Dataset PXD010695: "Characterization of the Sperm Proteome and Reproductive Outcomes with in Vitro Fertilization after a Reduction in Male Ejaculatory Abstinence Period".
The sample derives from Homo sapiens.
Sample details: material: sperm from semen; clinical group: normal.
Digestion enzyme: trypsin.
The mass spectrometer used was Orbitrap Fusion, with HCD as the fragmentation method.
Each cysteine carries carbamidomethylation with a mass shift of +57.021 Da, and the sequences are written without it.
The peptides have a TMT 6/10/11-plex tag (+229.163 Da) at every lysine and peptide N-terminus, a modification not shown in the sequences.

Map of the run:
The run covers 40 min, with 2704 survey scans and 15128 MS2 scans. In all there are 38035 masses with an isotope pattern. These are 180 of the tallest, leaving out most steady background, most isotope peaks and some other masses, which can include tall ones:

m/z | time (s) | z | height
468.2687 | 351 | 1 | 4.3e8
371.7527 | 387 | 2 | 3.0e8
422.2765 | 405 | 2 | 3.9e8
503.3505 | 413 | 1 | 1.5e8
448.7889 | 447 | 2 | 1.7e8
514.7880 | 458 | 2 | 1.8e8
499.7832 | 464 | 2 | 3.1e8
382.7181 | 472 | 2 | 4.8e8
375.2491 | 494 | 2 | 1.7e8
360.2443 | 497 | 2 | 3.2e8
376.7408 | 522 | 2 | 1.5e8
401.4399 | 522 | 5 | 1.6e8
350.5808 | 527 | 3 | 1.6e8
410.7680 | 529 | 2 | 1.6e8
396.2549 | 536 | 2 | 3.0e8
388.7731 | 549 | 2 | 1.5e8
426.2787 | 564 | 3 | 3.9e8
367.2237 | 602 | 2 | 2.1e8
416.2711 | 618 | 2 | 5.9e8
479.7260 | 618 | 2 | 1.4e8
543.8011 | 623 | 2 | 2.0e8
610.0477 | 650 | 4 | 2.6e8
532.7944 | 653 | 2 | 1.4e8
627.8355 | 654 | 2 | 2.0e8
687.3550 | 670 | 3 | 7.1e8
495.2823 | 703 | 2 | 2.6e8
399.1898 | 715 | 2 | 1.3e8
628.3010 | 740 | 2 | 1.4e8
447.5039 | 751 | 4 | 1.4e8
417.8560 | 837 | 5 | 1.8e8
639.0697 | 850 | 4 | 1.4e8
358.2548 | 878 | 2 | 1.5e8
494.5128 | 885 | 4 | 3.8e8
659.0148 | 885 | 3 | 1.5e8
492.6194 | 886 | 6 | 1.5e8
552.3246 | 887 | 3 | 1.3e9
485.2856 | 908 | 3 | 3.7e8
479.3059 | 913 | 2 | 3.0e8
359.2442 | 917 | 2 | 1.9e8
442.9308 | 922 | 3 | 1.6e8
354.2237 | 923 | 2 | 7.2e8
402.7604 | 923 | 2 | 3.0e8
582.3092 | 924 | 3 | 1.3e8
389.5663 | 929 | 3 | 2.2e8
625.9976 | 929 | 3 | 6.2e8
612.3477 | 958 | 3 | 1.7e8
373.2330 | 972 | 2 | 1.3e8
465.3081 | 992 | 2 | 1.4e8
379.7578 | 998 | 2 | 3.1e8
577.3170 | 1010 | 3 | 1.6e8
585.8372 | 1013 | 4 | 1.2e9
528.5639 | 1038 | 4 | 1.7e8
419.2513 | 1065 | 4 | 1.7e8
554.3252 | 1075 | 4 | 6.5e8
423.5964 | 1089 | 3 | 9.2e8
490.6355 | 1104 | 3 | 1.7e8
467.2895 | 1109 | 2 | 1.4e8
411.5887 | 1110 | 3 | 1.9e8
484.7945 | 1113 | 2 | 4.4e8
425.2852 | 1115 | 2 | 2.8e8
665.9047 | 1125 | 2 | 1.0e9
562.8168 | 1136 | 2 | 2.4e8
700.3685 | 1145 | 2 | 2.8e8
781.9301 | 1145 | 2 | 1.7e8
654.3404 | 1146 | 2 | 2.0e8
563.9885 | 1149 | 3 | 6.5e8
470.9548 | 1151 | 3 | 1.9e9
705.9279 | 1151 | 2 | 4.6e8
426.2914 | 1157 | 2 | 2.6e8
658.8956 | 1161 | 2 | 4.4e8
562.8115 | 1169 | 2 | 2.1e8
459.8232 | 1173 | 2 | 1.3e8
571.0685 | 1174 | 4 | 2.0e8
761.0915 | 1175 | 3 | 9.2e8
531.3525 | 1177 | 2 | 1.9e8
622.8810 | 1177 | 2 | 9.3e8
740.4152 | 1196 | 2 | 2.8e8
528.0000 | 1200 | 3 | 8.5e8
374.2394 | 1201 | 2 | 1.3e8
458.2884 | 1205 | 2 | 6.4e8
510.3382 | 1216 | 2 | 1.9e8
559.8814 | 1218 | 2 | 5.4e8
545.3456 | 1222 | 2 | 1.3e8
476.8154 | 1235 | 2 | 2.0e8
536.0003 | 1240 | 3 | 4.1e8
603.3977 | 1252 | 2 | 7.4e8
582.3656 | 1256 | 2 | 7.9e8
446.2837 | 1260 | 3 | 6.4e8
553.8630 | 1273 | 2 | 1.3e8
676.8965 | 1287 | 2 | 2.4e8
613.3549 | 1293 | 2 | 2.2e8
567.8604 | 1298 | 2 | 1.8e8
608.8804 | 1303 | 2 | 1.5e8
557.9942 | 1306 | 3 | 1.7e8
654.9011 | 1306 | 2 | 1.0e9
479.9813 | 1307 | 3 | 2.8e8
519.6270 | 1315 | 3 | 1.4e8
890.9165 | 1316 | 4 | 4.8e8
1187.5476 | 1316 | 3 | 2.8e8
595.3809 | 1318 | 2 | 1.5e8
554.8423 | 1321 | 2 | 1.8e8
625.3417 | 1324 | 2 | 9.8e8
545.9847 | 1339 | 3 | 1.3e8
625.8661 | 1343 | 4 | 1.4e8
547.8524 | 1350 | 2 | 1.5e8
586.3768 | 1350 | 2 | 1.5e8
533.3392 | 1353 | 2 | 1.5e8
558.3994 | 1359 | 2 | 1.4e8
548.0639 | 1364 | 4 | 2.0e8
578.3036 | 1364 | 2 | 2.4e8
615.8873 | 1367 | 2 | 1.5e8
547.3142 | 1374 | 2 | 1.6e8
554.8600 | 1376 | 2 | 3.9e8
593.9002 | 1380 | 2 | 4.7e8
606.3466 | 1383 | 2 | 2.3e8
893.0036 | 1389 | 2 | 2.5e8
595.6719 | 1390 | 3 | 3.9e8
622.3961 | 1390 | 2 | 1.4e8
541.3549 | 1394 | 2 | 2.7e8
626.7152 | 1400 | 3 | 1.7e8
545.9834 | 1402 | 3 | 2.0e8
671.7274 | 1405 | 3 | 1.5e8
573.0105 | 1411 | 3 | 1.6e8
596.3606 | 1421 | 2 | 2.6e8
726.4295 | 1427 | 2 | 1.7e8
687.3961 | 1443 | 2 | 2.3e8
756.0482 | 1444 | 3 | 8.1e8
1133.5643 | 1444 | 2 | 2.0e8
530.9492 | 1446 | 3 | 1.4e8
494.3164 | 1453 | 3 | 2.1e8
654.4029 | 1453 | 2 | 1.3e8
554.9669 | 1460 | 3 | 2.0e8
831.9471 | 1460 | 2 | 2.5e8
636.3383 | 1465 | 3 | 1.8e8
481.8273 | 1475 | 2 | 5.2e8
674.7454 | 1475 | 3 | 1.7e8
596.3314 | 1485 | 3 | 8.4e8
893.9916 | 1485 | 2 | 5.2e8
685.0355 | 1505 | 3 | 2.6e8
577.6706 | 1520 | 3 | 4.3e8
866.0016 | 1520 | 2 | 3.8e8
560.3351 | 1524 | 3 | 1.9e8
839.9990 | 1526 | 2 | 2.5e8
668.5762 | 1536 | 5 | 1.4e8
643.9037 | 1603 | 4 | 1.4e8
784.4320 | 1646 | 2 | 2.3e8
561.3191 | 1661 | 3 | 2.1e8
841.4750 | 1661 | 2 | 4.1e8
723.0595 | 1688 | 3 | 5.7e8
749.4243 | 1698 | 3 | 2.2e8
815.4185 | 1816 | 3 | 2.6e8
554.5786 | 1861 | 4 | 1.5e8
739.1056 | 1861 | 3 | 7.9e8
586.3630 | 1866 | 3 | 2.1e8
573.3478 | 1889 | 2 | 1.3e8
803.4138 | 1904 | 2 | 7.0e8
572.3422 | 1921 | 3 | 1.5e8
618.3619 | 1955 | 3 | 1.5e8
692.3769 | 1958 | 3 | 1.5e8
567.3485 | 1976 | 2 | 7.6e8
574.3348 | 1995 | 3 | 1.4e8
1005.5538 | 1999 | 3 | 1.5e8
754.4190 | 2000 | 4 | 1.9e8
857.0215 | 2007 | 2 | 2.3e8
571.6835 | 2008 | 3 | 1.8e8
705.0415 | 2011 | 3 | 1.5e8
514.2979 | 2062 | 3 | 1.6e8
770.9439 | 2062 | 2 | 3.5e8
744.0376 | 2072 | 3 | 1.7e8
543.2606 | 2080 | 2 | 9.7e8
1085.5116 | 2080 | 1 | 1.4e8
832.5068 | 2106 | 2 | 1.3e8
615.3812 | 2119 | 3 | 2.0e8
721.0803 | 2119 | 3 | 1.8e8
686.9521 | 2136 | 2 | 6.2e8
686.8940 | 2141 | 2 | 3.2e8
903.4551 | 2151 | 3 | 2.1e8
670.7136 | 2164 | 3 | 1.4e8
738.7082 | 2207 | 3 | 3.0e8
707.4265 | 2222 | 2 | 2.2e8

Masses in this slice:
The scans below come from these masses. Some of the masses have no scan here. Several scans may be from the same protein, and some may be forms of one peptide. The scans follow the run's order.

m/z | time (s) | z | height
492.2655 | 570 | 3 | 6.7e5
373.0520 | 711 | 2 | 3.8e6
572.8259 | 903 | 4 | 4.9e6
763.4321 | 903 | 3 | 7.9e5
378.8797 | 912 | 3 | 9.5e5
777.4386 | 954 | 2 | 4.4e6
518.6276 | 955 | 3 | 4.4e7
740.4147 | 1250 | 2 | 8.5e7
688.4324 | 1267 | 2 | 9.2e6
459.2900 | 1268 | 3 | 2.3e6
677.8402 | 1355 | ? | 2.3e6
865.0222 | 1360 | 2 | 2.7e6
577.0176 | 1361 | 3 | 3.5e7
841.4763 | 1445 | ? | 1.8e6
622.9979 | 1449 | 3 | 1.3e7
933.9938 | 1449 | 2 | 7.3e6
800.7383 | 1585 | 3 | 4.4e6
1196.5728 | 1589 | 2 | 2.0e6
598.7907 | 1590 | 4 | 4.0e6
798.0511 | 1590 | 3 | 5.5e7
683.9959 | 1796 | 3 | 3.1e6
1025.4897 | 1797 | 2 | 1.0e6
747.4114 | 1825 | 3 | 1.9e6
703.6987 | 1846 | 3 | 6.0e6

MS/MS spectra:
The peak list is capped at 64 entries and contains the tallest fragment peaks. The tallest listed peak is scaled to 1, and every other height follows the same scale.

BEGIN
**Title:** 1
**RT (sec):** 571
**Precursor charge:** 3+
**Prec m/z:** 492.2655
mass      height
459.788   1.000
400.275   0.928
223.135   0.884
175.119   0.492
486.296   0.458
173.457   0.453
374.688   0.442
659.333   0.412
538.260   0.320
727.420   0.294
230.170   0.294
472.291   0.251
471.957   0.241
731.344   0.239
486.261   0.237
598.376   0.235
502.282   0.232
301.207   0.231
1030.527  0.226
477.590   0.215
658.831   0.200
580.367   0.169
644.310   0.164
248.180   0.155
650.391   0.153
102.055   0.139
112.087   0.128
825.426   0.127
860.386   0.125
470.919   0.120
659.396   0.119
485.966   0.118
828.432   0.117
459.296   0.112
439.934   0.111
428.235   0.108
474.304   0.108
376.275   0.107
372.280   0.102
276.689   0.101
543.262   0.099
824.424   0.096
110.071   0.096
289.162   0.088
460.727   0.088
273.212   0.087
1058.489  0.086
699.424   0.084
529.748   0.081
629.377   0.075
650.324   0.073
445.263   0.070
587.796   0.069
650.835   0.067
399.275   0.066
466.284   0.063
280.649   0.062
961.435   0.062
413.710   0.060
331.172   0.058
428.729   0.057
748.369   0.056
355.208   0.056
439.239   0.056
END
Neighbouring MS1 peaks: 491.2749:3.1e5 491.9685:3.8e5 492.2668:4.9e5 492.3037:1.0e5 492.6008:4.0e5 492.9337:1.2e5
What each peak is: 102.055: imm E, 112.087: imm R-NH3, 175.119: y1, 223.135: y3^2, 230.170: cleaved tag, 273.212: a1, 280.649: y4^2, 301.207: b1, 331.172: y5^2, 372.280: a2, 374.688: y6^2, 400.275: b2, 428.235: y3-NH3, 445.263: y3, 486.261: precursor-H2O^3, 529.748: y9-NH3^2, 538.260: y9^2, 543.262: y4-NH3, 580.367: b4-H2O, 587.796: y10^2, 598.376: b4, 644.310: y5-NH3, 650.835: b10^2, 699.424: a5, 727.420: b5, 731.344: y6-NH3, 748.369: y6, 860.386: y7-NH3, 961.435: y8-NH3, 1030.527: b8, 1058.489: y9-NH3
Plausible peptides:
#1 AVPTESTDNRR - confident, 99%
From: Eukaryotic translation initiation factor 4 gamma 1 (EIF4G1, Q04637)

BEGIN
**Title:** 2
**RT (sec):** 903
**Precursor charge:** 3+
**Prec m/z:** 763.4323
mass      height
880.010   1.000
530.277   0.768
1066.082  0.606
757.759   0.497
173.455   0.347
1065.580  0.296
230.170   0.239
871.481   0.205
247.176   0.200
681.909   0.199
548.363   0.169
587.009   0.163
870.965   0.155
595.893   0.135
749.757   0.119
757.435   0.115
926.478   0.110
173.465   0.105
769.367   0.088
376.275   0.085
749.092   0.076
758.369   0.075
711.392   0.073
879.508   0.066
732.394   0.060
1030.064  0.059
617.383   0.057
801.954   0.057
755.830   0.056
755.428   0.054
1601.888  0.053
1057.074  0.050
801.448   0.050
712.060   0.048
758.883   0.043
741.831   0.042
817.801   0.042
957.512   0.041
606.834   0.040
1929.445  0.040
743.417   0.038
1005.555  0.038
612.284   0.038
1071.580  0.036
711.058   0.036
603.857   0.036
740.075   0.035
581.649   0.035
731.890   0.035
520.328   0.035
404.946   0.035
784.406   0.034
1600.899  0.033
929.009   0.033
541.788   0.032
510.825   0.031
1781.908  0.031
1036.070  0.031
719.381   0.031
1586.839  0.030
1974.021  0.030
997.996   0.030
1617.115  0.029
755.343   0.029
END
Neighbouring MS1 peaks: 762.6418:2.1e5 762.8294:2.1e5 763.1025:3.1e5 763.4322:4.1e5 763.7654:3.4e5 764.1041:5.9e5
What each peak is: 230.170: cleaved tag, 376.275: y1, 510.825: y5^2, 530.277: b3, 541.788: b8^2, 548.363: y3, 587.009: y12^3, 603.857: y7^2, 681.909: y8^2, 757.435: precursor-H2O^3, 757.759: precursor-NH3^3, 870.965: b12^2, 880.010: y12^2, 926.478: b7, 929.009: y13-NH3^2
Plausible peptides:
#1 GQDPLADRGEKDTAK - fairly confident, 90%
From: Major vault protein (MVP, Q14764)

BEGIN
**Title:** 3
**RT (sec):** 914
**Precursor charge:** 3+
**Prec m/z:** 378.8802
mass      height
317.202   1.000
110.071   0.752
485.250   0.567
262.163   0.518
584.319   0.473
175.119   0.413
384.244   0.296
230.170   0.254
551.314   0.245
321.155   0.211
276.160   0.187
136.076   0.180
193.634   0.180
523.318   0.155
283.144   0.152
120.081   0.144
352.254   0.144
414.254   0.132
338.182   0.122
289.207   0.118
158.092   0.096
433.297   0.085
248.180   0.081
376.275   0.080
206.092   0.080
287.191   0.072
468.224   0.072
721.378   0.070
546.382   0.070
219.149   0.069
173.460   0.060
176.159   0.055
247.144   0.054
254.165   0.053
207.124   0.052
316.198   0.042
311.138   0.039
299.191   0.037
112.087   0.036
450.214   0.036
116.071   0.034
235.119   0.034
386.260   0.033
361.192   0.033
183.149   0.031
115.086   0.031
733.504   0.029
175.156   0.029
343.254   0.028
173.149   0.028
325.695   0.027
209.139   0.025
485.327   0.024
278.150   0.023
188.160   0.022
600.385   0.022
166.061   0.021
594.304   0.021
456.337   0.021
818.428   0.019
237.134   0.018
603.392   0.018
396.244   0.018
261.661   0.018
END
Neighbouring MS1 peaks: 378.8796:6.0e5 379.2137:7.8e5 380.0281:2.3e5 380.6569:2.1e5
What each peak is: 110.071: imm H, 112.087: imm R-NH3, 120.081: imm F, 136.076: imm Y, 158.092: y1-NH3, 175.119: y1, 207.124: PH-CO internal, 209.139: HV-CO internal, 219.149: VF-CO internal, 230.170: cleaved tag, 235.119: PH internal, 237.134: HV internal, 247.144: VF internal, 276.160: b3^2, 283.144: FY-CO internal, 289.207: a1, 311.138: FY internal, 317.202: b1, 321.155: y2-NH3, 325.695: b4^2, 338.182: y2, 361.192: y5^2, 386.260: a2, 396.244: b2-H2O, 414.254: b2, 468.224: y3-NH3, 485.250: y3, 523.318: a3, 551.314: b3, 584.319: y4, 721.378: y5, 818.428: y6
Plausible peptides:
#1 SPHVFYR - confident, 99%
From: Ubiquitin carboxyl-terminal hydrolase 9X (USP9X, Q93008)

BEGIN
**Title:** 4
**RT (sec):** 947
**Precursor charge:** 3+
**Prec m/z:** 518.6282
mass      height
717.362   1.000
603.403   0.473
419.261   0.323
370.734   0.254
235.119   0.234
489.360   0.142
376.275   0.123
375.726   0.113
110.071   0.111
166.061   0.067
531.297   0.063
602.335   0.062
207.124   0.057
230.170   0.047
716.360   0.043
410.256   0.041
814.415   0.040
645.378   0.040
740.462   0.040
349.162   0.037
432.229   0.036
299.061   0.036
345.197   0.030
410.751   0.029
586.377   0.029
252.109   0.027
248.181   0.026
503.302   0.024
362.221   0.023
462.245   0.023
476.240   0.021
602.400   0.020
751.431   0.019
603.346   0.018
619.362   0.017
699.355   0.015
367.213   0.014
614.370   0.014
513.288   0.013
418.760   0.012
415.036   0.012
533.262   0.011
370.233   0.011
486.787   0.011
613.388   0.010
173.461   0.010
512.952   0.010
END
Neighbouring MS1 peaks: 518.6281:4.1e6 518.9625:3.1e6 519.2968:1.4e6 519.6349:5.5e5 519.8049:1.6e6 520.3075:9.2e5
What each peak is: 110.071: imm H, 207.124: PH-CO internal, 230.170: cleaved tag, 235.119: PH internal, 252.109: HN internal, 345.197: b1, 349.162: PHN internal, 362.221: y4-NH3^2, 370.734: y4^2, 376.275: y1, 410.751: y5-NH3^2, 419.261: y5^2, 432.229: b2, 462.245: PHNL internal, 476.240: b7^2, 489.360: y2, 503.302: a3, 512.952: precursor-NH3^3, 513.288: b3-H2O, 531.297: b3, 533.262: b8^2, 586.377: y3-NH3, 602.335: b4, 603.403: y3, 699.355: b5-H2O, 717.362: b5, 740.462: y4, 814.415: b6
Plausible peptides:
#1 DSVADPHNLK - confident, 99%
From: Oxaloacetate tautomerase FAHD2B, mitochondrial (FAHD2B, Q6P2I3) (or a close relative)

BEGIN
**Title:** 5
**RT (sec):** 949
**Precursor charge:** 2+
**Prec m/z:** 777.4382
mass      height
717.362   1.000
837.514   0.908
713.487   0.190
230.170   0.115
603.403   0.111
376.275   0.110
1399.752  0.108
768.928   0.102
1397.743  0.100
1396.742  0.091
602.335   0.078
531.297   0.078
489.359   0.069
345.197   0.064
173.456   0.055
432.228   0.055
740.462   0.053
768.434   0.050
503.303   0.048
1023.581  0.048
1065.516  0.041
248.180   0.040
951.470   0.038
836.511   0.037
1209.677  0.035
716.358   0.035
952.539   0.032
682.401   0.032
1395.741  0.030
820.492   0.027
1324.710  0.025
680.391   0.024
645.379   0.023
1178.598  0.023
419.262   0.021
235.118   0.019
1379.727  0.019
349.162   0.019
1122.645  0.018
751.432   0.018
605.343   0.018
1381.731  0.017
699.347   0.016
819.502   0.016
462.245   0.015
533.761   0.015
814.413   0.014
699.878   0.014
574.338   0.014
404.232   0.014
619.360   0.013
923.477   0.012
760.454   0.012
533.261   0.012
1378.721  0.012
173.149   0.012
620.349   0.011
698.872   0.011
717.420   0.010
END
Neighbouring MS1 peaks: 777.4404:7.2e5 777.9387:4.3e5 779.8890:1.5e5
Same neutral mass as scan 4, at another charge and at about the same time. The peaks in common include that scan's b5, b6, b8^2, y1, y2, y3, y4 and y5^2.
What each peak is: 230.170: cleaved tag, 235.118: PH internal, 345.197: b1, 349.162: PHN internal, 376.275: y1, 404.232: a2, 419.262: y5^2, 432.228: b2, 462.245: PHNL internal, 489.359: y2, 503.303: a3, 531.297: b3, 533.261: b8^2, 533.761: b8^2 13C, 574.338: a4, 602.335: b4, 603.403: y3, 605.343: y9^2, 699.347: b5-H2O, 717.362: b5, 740.462: y4, 768.434: precursor-H2O^2, 768.928: precursor-NH3^2, 814.413: b6, 820.492: y5-NH3, 837.514: y5, 923.477: a7, 951.470: b7, 952.539: y6, 1023.581: y7, 1065.516: b8, 1122.645: y8, 1178.598: b9, 1209.677: y9
Plausible peptides:
#1 DSVADPHNLK - confident, 99%
From: Oxaloacetate tautomerase FAHD2B, mitochondrial (FAHD2B, Q6P2I3) (or a close relative)

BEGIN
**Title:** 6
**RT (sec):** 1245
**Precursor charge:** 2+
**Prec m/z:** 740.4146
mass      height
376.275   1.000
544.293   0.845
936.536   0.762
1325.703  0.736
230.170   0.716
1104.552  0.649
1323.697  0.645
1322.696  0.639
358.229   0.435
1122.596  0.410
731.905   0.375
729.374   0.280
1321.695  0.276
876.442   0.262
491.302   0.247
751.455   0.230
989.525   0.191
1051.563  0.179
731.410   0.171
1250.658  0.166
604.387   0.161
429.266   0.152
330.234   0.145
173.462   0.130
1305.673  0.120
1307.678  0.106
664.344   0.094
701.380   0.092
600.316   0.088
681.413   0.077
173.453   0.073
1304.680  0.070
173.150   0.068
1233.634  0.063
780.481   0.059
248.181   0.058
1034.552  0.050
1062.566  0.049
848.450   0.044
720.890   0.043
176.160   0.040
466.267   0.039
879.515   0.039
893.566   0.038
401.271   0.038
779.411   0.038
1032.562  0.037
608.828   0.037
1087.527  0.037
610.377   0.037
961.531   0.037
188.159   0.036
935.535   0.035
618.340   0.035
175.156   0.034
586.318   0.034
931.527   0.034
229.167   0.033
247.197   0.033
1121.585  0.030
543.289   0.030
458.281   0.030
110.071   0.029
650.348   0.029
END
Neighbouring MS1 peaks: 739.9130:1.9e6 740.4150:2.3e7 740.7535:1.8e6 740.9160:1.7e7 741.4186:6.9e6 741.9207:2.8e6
What each peak is: no ion series assigned
Plausible peptides: no confident match

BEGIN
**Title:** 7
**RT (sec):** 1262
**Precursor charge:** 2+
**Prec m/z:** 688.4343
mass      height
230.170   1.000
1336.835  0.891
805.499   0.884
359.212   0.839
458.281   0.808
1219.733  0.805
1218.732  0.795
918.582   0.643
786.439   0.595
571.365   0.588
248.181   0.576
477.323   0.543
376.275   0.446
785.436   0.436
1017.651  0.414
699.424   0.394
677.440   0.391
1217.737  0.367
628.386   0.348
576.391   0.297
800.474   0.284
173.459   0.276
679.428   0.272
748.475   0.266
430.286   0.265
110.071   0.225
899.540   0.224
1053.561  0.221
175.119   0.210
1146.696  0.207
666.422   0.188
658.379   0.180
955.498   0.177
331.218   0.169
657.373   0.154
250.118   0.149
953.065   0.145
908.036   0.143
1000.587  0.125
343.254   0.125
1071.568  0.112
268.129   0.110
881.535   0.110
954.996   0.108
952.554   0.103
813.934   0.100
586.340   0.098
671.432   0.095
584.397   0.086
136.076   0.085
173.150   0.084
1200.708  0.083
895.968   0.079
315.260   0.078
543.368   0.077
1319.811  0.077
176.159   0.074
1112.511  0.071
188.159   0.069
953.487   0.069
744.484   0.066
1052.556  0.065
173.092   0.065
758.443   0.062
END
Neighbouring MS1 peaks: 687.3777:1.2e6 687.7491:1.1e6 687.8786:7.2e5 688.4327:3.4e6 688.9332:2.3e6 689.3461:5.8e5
What each peak is: 173.092: AT internal, 230.170: cleaved tag, 331.218: a1, 359.212: b1, 376.275: y1, 430.286: a2, 458.281: b2, 477.323: y2, 543.368: a3, 571.365: b3, 576.391: y3, 628.386: b4, 671.432: a5, 677.440: y4, 679.428: precursor-H2O^2, 699.424: b5, 748.475: y5, 800.474: b6, 805.499: y6, 881.535: b7-H2O, 899.540: b7, 918.582: y7, 1000.587: b8, 1017.651: y8
Plausible peptides:
#1 EVLGATVTK - confident, 99%
From: Isoform 4 of IQ domain-containing protein N (IQCN, Q9H0B3-4)

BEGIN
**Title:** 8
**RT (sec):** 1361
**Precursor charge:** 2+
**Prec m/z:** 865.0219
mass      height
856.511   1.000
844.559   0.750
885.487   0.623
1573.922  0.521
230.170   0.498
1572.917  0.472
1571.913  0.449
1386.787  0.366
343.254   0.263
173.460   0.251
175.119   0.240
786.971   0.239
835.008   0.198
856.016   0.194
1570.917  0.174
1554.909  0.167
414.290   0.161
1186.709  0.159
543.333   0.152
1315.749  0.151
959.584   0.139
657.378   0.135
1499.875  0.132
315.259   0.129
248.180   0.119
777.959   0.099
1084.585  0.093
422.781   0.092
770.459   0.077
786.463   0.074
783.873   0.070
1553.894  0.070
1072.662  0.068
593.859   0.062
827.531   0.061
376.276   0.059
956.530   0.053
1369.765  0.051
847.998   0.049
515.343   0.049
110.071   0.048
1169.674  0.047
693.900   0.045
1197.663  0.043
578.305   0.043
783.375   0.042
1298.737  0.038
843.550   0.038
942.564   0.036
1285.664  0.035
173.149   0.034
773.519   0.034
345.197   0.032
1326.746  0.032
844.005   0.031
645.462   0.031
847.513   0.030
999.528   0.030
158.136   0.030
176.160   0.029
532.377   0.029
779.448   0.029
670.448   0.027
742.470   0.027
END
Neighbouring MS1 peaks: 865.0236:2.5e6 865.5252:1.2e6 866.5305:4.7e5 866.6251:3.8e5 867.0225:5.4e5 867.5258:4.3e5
What each peak is: 175.119: y1, 230.170: cleaved tag, 315.259: a1, 343.254: b1, 414.290: b2, 422.781: y5^2, 515.343: a3, 532.377: y2, 543.333: b3, 593.859: y8^2, 645.462: y3, 657.378: b4, 670.448: AQLK internal, 693.900: y10^2, 742.470: a5, 770.459: b5, 773.519: y4, 777.959: b10^2, 827.531: y5-NH3, 844.559: y5, 856.016: precursor-H2O^2, 856.511: precursor-NH3^2, 885.487: b6, 942.564: y6-NH3, 956.530: b7, 959.584: y6, 1072.662: y7, 1084.585: b8, 1169.674: y8-NH3, 1186.709: y8, 1197.663: b9, 1298.737: y9-NH3, 1315.749: y9, 1369.765: y10-NH3, 1386.787: y10, 1554.909: b10
Plausible peptides:
#1 LAENIDAQLKR - confident, 99%
From: Nuclear pore glycoprotein p62 (NUP62, P37198)

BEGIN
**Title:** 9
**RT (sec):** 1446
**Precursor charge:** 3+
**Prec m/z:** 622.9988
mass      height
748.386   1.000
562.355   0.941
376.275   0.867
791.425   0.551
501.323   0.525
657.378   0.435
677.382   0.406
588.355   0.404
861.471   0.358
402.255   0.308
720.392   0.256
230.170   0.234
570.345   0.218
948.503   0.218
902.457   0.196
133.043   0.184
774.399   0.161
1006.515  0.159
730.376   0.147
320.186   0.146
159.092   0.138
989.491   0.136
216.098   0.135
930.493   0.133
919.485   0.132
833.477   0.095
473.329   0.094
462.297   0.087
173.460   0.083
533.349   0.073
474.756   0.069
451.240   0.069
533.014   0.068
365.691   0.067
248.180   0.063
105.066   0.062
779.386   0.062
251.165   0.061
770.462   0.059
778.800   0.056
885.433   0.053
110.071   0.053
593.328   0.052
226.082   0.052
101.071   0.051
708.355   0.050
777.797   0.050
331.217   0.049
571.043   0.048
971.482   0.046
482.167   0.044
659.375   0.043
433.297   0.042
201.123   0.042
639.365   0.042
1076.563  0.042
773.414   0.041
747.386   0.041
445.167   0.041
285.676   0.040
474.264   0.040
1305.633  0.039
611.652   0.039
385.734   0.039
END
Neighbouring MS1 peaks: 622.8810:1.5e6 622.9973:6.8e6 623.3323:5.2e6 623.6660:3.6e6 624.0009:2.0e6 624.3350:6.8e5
What each peak is: 101.071: imm Q, 133.043: imm C(cam), 159.092: imm W, 201.123: LS internal, 216.098: SQ internal, 230.170: cleaved tag, 331.217: b1, 376.275: y1, 402.255: b2, 445.167: SQND internal, 451.240: y5-H2O^2, 473.329: a3, 501.323: b3, 562.355: y2, 570.345: b4-H2O, 588.355: b4, 659.375: y3-H2O, 677.382: y3, 720.392: a5, 730.376: b5-H2O, 748.386: b5, 773.414: y4-H2O, 774.399: y4-NH3, 791.425: y4, 833.477: a6, 861.471: b6, 902.457: y5-NH3, 919.485: y5, 930.493: b7-H2O, 948.503: b7, 989.491: y6-NH3, 1006.515: y6, 1076.563: b8, 1305.633: b10
Plausible peptides:
#1 TAVSCLSQNDWK - confident, 99%
From: DCN1-like protein 1 (DCUN1D1, Q96GG9)

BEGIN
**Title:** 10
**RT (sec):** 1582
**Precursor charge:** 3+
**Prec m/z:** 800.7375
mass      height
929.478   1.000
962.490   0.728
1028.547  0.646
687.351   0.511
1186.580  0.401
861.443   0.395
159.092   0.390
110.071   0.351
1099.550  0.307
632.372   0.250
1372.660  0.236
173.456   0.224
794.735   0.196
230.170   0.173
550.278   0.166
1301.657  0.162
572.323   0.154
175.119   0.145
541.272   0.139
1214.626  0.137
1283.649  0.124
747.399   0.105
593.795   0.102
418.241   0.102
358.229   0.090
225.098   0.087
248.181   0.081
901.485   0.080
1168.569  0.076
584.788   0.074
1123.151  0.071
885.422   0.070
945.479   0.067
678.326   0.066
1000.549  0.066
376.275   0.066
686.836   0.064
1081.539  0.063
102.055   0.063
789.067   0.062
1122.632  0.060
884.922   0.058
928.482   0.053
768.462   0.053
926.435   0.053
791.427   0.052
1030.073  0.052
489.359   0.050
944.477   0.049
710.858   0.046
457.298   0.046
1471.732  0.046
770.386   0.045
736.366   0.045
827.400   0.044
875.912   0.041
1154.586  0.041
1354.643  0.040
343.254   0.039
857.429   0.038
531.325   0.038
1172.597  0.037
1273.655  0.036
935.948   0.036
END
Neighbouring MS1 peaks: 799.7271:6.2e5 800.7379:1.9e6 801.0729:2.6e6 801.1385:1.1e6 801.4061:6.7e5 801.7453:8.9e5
What each peak is: 102.055: imm E, 110.071: imm H, 159.092: imm W, 175.119: y1, 225.098: SH internal, 230.170: cleaved tag, 358.229: b1, 418.241: y4, 457.298: b2, 531.325: y5, 541.272: y10-H2O^2, 550.278: y10^2, 572.323: b3, 584.788: y11-H2O^2, 593.795: y11^2, 632.372: y6, 678.326: y12-NH3^2, 686.836: y12^2, 687.351: b4, 710.858: b10-H2O^2, 736.366: y13^2, 747.399: y7, 770.386: b11^2, 794.735: precursor-H2O^3, 827.400: b12^2, 857.429: y15^2, 861.443: y8, 875.912: b13-H2O^2, 884.922: b13^2, 885.422: b13^2 13C, 901.485: a6, 926.435: b14-H2O^2, 929.478: b6, 944.477: y9-H2O, 962.490: y9, 1000.549: a7, 1028.547: b7, 1081.539: y10-H2O, 1099.550: y10, 1168.569: y11-H2O, 1186.580: y11, 1214.626: b8, 1273.655: a9, 1283.649: b9-H2O, 1301.657: b9, 1354.643: y12-H2O, 1372.660: y12, 1471.732: y13
Plausible peptides:
#1 QVDDLEVWSHTNDTIGSVR - confident, 99%
From: Ubiquitin carboxyl-terminal hydrolase 9X (USP9X, Q93008)

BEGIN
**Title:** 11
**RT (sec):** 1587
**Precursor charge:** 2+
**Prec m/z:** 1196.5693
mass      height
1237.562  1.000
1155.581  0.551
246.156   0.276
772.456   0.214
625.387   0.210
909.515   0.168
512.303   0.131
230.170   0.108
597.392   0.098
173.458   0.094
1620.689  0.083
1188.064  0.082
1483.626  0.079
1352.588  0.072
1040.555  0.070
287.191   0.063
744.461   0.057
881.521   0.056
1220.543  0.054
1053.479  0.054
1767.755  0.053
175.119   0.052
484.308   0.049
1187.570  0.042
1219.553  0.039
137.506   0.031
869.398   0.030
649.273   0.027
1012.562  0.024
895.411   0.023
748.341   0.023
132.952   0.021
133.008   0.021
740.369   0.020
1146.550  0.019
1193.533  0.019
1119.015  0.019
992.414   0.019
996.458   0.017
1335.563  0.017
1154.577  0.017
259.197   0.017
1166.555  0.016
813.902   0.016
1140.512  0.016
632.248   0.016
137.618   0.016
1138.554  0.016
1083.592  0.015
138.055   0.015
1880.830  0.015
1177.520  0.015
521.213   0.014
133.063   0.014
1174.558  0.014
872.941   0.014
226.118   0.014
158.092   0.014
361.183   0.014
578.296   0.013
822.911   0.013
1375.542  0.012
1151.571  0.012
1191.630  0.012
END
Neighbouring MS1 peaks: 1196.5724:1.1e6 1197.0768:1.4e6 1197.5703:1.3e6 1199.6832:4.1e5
What each peak is: 158.092: y1-NH3, 175.119: y1, 226.118: PQ internal, 230.170: cleaved tag, 246.156: y2, 259.197: a1, 287.191: b1, 361.183: y3, 484.308: a3, 512.303: b3, 521.213: y4, 597.392: a4, 625.387: b4, 632.248: y5-NH3, 649.273: y5, 740.369: b12-H2O^2, 744.461: a5, 748.341: y6, 772.456: b5, 813.902: b13-H2O^2, 822.911: b13^2, 881.521: a6, 895.411: y7, 909.515: b6, 996.458: y8, 1012.562: a7, 1040.555: b7, 1053.479: y9, 1138.554: b8-NH3, 1140.512: y10, 1155.581: b8, 1187.570: precursor-H2O^2, 1188.064: precursor-NH3^2, 1219.553: y11-H2O, 1220.543: y11-NH3, 1237.562: y11, 1335.563: y12-NH3, 1352.588: y12, 1483.626: y13, 1620.689: y14, 1767.755: y15, 1880.830: y16
Plausible peptides:
#1 GPQLFHMDPSGTFVQCDAR - confident, 99%
From: Proteasome subunit alpha type-5 (PSMA5, P28066)

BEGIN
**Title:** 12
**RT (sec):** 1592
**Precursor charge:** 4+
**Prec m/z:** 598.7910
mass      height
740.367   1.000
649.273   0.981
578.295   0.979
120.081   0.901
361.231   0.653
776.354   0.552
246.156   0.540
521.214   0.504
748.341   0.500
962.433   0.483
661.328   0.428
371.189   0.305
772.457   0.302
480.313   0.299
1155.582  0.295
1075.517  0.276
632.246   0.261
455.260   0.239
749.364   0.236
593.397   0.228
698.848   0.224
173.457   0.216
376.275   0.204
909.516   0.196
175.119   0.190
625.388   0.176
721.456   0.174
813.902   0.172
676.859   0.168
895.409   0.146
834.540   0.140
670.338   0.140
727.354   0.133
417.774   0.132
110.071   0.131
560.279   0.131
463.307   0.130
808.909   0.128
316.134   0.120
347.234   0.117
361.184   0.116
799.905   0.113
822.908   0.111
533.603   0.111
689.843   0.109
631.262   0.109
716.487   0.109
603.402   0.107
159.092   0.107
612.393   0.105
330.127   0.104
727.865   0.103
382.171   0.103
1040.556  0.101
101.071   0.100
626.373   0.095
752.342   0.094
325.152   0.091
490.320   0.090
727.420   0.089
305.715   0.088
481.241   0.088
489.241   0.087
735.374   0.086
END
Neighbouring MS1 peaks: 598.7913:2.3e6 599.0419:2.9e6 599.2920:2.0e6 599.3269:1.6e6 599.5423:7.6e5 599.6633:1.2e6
The same neutral mass as scan 11, in a different charge state and at about the same time. Shared peaks include scan 11's b13^2, y1, y2, y3, y4, y5, y6 and y7.
What each peak is: 101.071: imm Q, 110.071: imm H, 120.081: imm F, 175.119: y1, 246.156: y2, 316.134: y5-H2O^2, 361.184: y3, 455.260: b6^2, 521.214: y4, 578.295: b8^2, 625.388: b4, 631.262: y5-H2O, 632.246: y5-NH3, 649.273: y5, 661.328: b10-H2O^2, 670.338: b10^2, 689.843: b11-H2O^2, 698.848: b11^2, 740.367: b12-H2O^2, 748.341: y6, 772.457: b5, 813.902: b13-H2O^2, 822.908: b13^2, 895.409: y7, 909.516: b6, 1040.556: b7, 1155.582: b8
Plausible peptides:
#1 GPQLFHMDPSGTFVQCDAR - confident, 99%
From: Proteasome subunit alpha type-5 (PSMA5, P28066)
Probable co-eluting peptide: IHLQLWDTAGQER/3 at m/z 599.33, with 480.313: b2, 489.241: y4, 560.279: y5, 593.397: b3, 721.456: b4, 776.354: y7, 834.540: b5, 962.433: y8, 1075.517: y9

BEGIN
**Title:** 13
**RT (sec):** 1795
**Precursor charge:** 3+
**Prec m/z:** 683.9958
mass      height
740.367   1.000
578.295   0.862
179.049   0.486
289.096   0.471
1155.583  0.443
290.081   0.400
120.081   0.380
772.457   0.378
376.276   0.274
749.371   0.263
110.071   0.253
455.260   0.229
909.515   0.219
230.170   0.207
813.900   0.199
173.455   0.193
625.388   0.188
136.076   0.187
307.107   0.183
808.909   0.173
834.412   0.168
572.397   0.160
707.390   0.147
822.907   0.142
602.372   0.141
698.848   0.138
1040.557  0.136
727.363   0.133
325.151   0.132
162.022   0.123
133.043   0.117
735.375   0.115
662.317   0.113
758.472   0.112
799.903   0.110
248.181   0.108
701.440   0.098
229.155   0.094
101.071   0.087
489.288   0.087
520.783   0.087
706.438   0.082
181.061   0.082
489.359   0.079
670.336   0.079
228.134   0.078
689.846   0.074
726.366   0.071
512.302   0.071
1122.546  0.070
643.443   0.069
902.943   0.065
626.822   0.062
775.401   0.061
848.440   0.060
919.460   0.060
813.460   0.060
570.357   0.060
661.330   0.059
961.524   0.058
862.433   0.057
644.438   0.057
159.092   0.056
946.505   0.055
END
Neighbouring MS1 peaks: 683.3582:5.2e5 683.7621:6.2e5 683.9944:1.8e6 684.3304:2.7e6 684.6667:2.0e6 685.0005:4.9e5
Relative to scan 11, this peptide measures about 342.16 Da lighter. Recurring here: that scan's b3, b4, b5, b6, b7, b8 and b13^2. Moved by the same mass: scan 11's y4 to 179.049 (y1 here), y5 to 307.107 (y2 here).
What each peak is: 101.071: imm Q, 110.071: imm H, 120.081: imm F, 133.043: imm C(cam), 179.049: y1, 228.134: VQ internal, 230.170: cleaved tag, 289.096: y2-H2O, 290.081: y2-NH3, 307.107: y2, 455.260: b6^2, 512.302: b3, 520.783: b7^2, 578.295: b8^2, 625.388: b4, 626.822: b9^2, 661.330: b10-H2O^2, 670.336: b10^2, 689.846: b11-H2O^2, 698.848: b11^2, 740.367: b12-H2O^2, 749.371: b12^2, 772.457: b5, 813.900: b13-H2O^2, 822.907: b13^2, 909.515: b6, 1040.557: b7, 1155.583: b8
Plausible peptides:
#1 GPQLFHMDPSGTFVQC - confident, 99%
From: Proteasome subunit alpha type-5 (PSMA5, P28066)

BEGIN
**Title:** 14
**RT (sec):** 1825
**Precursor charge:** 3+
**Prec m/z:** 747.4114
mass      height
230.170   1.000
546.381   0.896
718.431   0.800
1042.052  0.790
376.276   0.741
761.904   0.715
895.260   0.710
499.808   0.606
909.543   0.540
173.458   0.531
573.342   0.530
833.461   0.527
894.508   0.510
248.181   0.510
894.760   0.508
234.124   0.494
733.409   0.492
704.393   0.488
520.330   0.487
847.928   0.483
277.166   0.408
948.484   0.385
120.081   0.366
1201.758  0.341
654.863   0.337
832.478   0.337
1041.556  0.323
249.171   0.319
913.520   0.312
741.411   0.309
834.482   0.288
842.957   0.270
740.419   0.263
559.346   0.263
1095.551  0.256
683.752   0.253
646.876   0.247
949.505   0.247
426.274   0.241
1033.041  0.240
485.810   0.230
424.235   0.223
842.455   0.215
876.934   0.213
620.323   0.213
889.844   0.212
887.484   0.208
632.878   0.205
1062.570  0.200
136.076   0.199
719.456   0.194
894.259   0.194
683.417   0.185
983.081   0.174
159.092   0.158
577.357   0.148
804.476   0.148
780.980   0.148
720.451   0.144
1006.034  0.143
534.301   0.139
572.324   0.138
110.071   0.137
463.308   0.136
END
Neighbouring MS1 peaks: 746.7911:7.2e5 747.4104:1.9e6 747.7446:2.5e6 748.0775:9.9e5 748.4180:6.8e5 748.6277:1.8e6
What each peak is: 120.081: imm F, 136.076: imm Y, 230.170: cleaved tag, 376.276: y1, 426.274: b3^2, 499.808: b4^2, 546.381: y3, 573.342: b5^2, 646.876: b6^2, 704.393: b7^2, 718.431: y5, 741.411: precursor-H2O^3, 761.904: b8^2, 833.461: y6, 847.928: b10^2, 948.484: y7, 1095.551: y8
Plausible peptides:
#1 TKYFFFDDGN(+0.98)GLK - confident, 98%
From: Signal peptidase complex subunit 3 (SPCS3, P61009)

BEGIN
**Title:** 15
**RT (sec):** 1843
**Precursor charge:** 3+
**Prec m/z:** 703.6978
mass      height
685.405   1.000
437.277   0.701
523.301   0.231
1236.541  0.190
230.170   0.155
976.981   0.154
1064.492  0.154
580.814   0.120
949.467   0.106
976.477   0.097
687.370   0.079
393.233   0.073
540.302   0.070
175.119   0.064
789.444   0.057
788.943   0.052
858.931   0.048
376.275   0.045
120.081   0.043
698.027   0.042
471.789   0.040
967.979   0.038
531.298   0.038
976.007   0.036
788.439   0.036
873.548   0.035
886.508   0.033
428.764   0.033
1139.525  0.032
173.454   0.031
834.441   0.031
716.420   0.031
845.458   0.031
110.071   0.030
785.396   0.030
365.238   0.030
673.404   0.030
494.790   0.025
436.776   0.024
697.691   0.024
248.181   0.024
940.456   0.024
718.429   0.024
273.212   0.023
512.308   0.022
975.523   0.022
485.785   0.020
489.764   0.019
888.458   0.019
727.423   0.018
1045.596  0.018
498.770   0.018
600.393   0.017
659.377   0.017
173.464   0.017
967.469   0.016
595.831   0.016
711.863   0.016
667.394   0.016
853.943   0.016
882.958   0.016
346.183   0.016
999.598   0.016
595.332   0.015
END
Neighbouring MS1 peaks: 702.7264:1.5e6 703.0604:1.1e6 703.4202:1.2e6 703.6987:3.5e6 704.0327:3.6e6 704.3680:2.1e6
What each peak is: 120.081: imm F, 175.119: y1, 230.170: cleaved tag, 346.183: y3, 365.238: a1, 393.233: b1, 428.764: y6-NH3^2, 437.277: y6^2, 494.790: y7^2, 512.308: a2, 523.301: y8^2, 540.302: b2, 580.814: y9^2, 659.377: a3, 687.370: b3, 697.691: precursor-H2O^3, 698.027: precursor-NH3^3, 711.863: y11^2, 785.396: y12^2, 834.441: b4, 858.931: y13^2, 873.548: y6, 949.467: b5, 967.979: b13^2, 1045.596: y8, 1064.492: b6, 1236.541: b8
Plausible peptides:
#1 YFFFDDGN(+0.98)GLKGNR - confident, 99%
From: Signal peptidase complex subunit 3 (SPCS3, P61009)

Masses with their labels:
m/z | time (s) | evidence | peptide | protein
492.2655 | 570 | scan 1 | AVPTESTDNRR | EIF4G1
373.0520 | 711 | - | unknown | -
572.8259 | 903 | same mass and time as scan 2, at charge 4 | GQDPLADRGEKDTAK | MVP
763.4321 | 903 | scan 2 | GQDPLADRGEKDTAK | MVP
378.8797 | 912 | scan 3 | SPHVFYR | USP9X
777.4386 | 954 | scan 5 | DSVADPHNLK | FAHD2B (or a close relative)
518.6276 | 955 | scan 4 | DSVADPHNLK | FAHD2B (or a close relative)
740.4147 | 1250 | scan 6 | unknown | -
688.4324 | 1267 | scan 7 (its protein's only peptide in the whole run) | EVLGATVTK | IQCN (rests on one peptide)
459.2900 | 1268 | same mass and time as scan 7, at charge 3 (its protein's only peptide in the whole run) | EVLGATVTK | IQCN (rests on one peptide)
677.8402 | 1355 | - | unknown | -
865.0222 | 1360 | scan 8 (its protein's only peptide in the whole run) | LAENIDAQLKR | NUP62 (rests on one peptide)
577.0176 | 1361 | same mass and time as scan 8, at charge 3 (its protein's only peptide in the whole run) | LAENIDAQLKR | NUP62 (rests on one peptide)
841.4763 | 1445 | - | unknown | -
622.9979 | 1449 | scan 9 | TAVSCLSQNDWK | DCUN1D1
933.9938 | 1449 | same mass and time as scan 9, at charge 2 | TAVSCLSQNDWK | DCUN1D1
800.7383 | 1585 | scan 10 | QVDDLEVWSHTNDTIGSVR | USP9X
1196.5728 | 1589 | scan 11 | GPQLFHMDPSGTFVQCDAR | PSMA5
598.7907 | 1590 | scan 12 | GPQLFHMDPSGTFVQCDAR | PSMA5
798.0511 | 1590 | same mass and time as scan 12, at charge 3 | GPQLFHMDPSGTFVQCDAR | PSMA5
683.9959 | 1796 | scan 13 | GPQLFHMDPSGTFVQC | PSMA5
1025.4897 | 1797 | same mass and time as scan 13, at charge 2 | GPQLFHMDPSGTFVQC | PSMA5
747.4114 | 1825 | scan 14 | TKYFFFDDGN(+0.98)GLK | SPCS3
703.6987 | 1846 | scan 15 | YFFFDDGN(+0.98)GLKGNR | SPCS3

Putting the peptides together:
- Scans 3 and 10: 2 peptides of Ubiquitin carboxyl-terminal hydrolase 9X (USP9X, Q93008). These scans cover residues 593-599 and 898-916 of its 2554 residues.
- Scans 11, 12 and 13: 2 peptides of Proteasome subunit alpha type-5 (PSMA5, P28066). These scans cover residues 150-168 of its 241 residues.
- Scans 14 and 15: 2 peptides of Signal peptidase complex subunit 3 (SPCS3, P61009). These scans cover residues 125-140 of its 180 residues.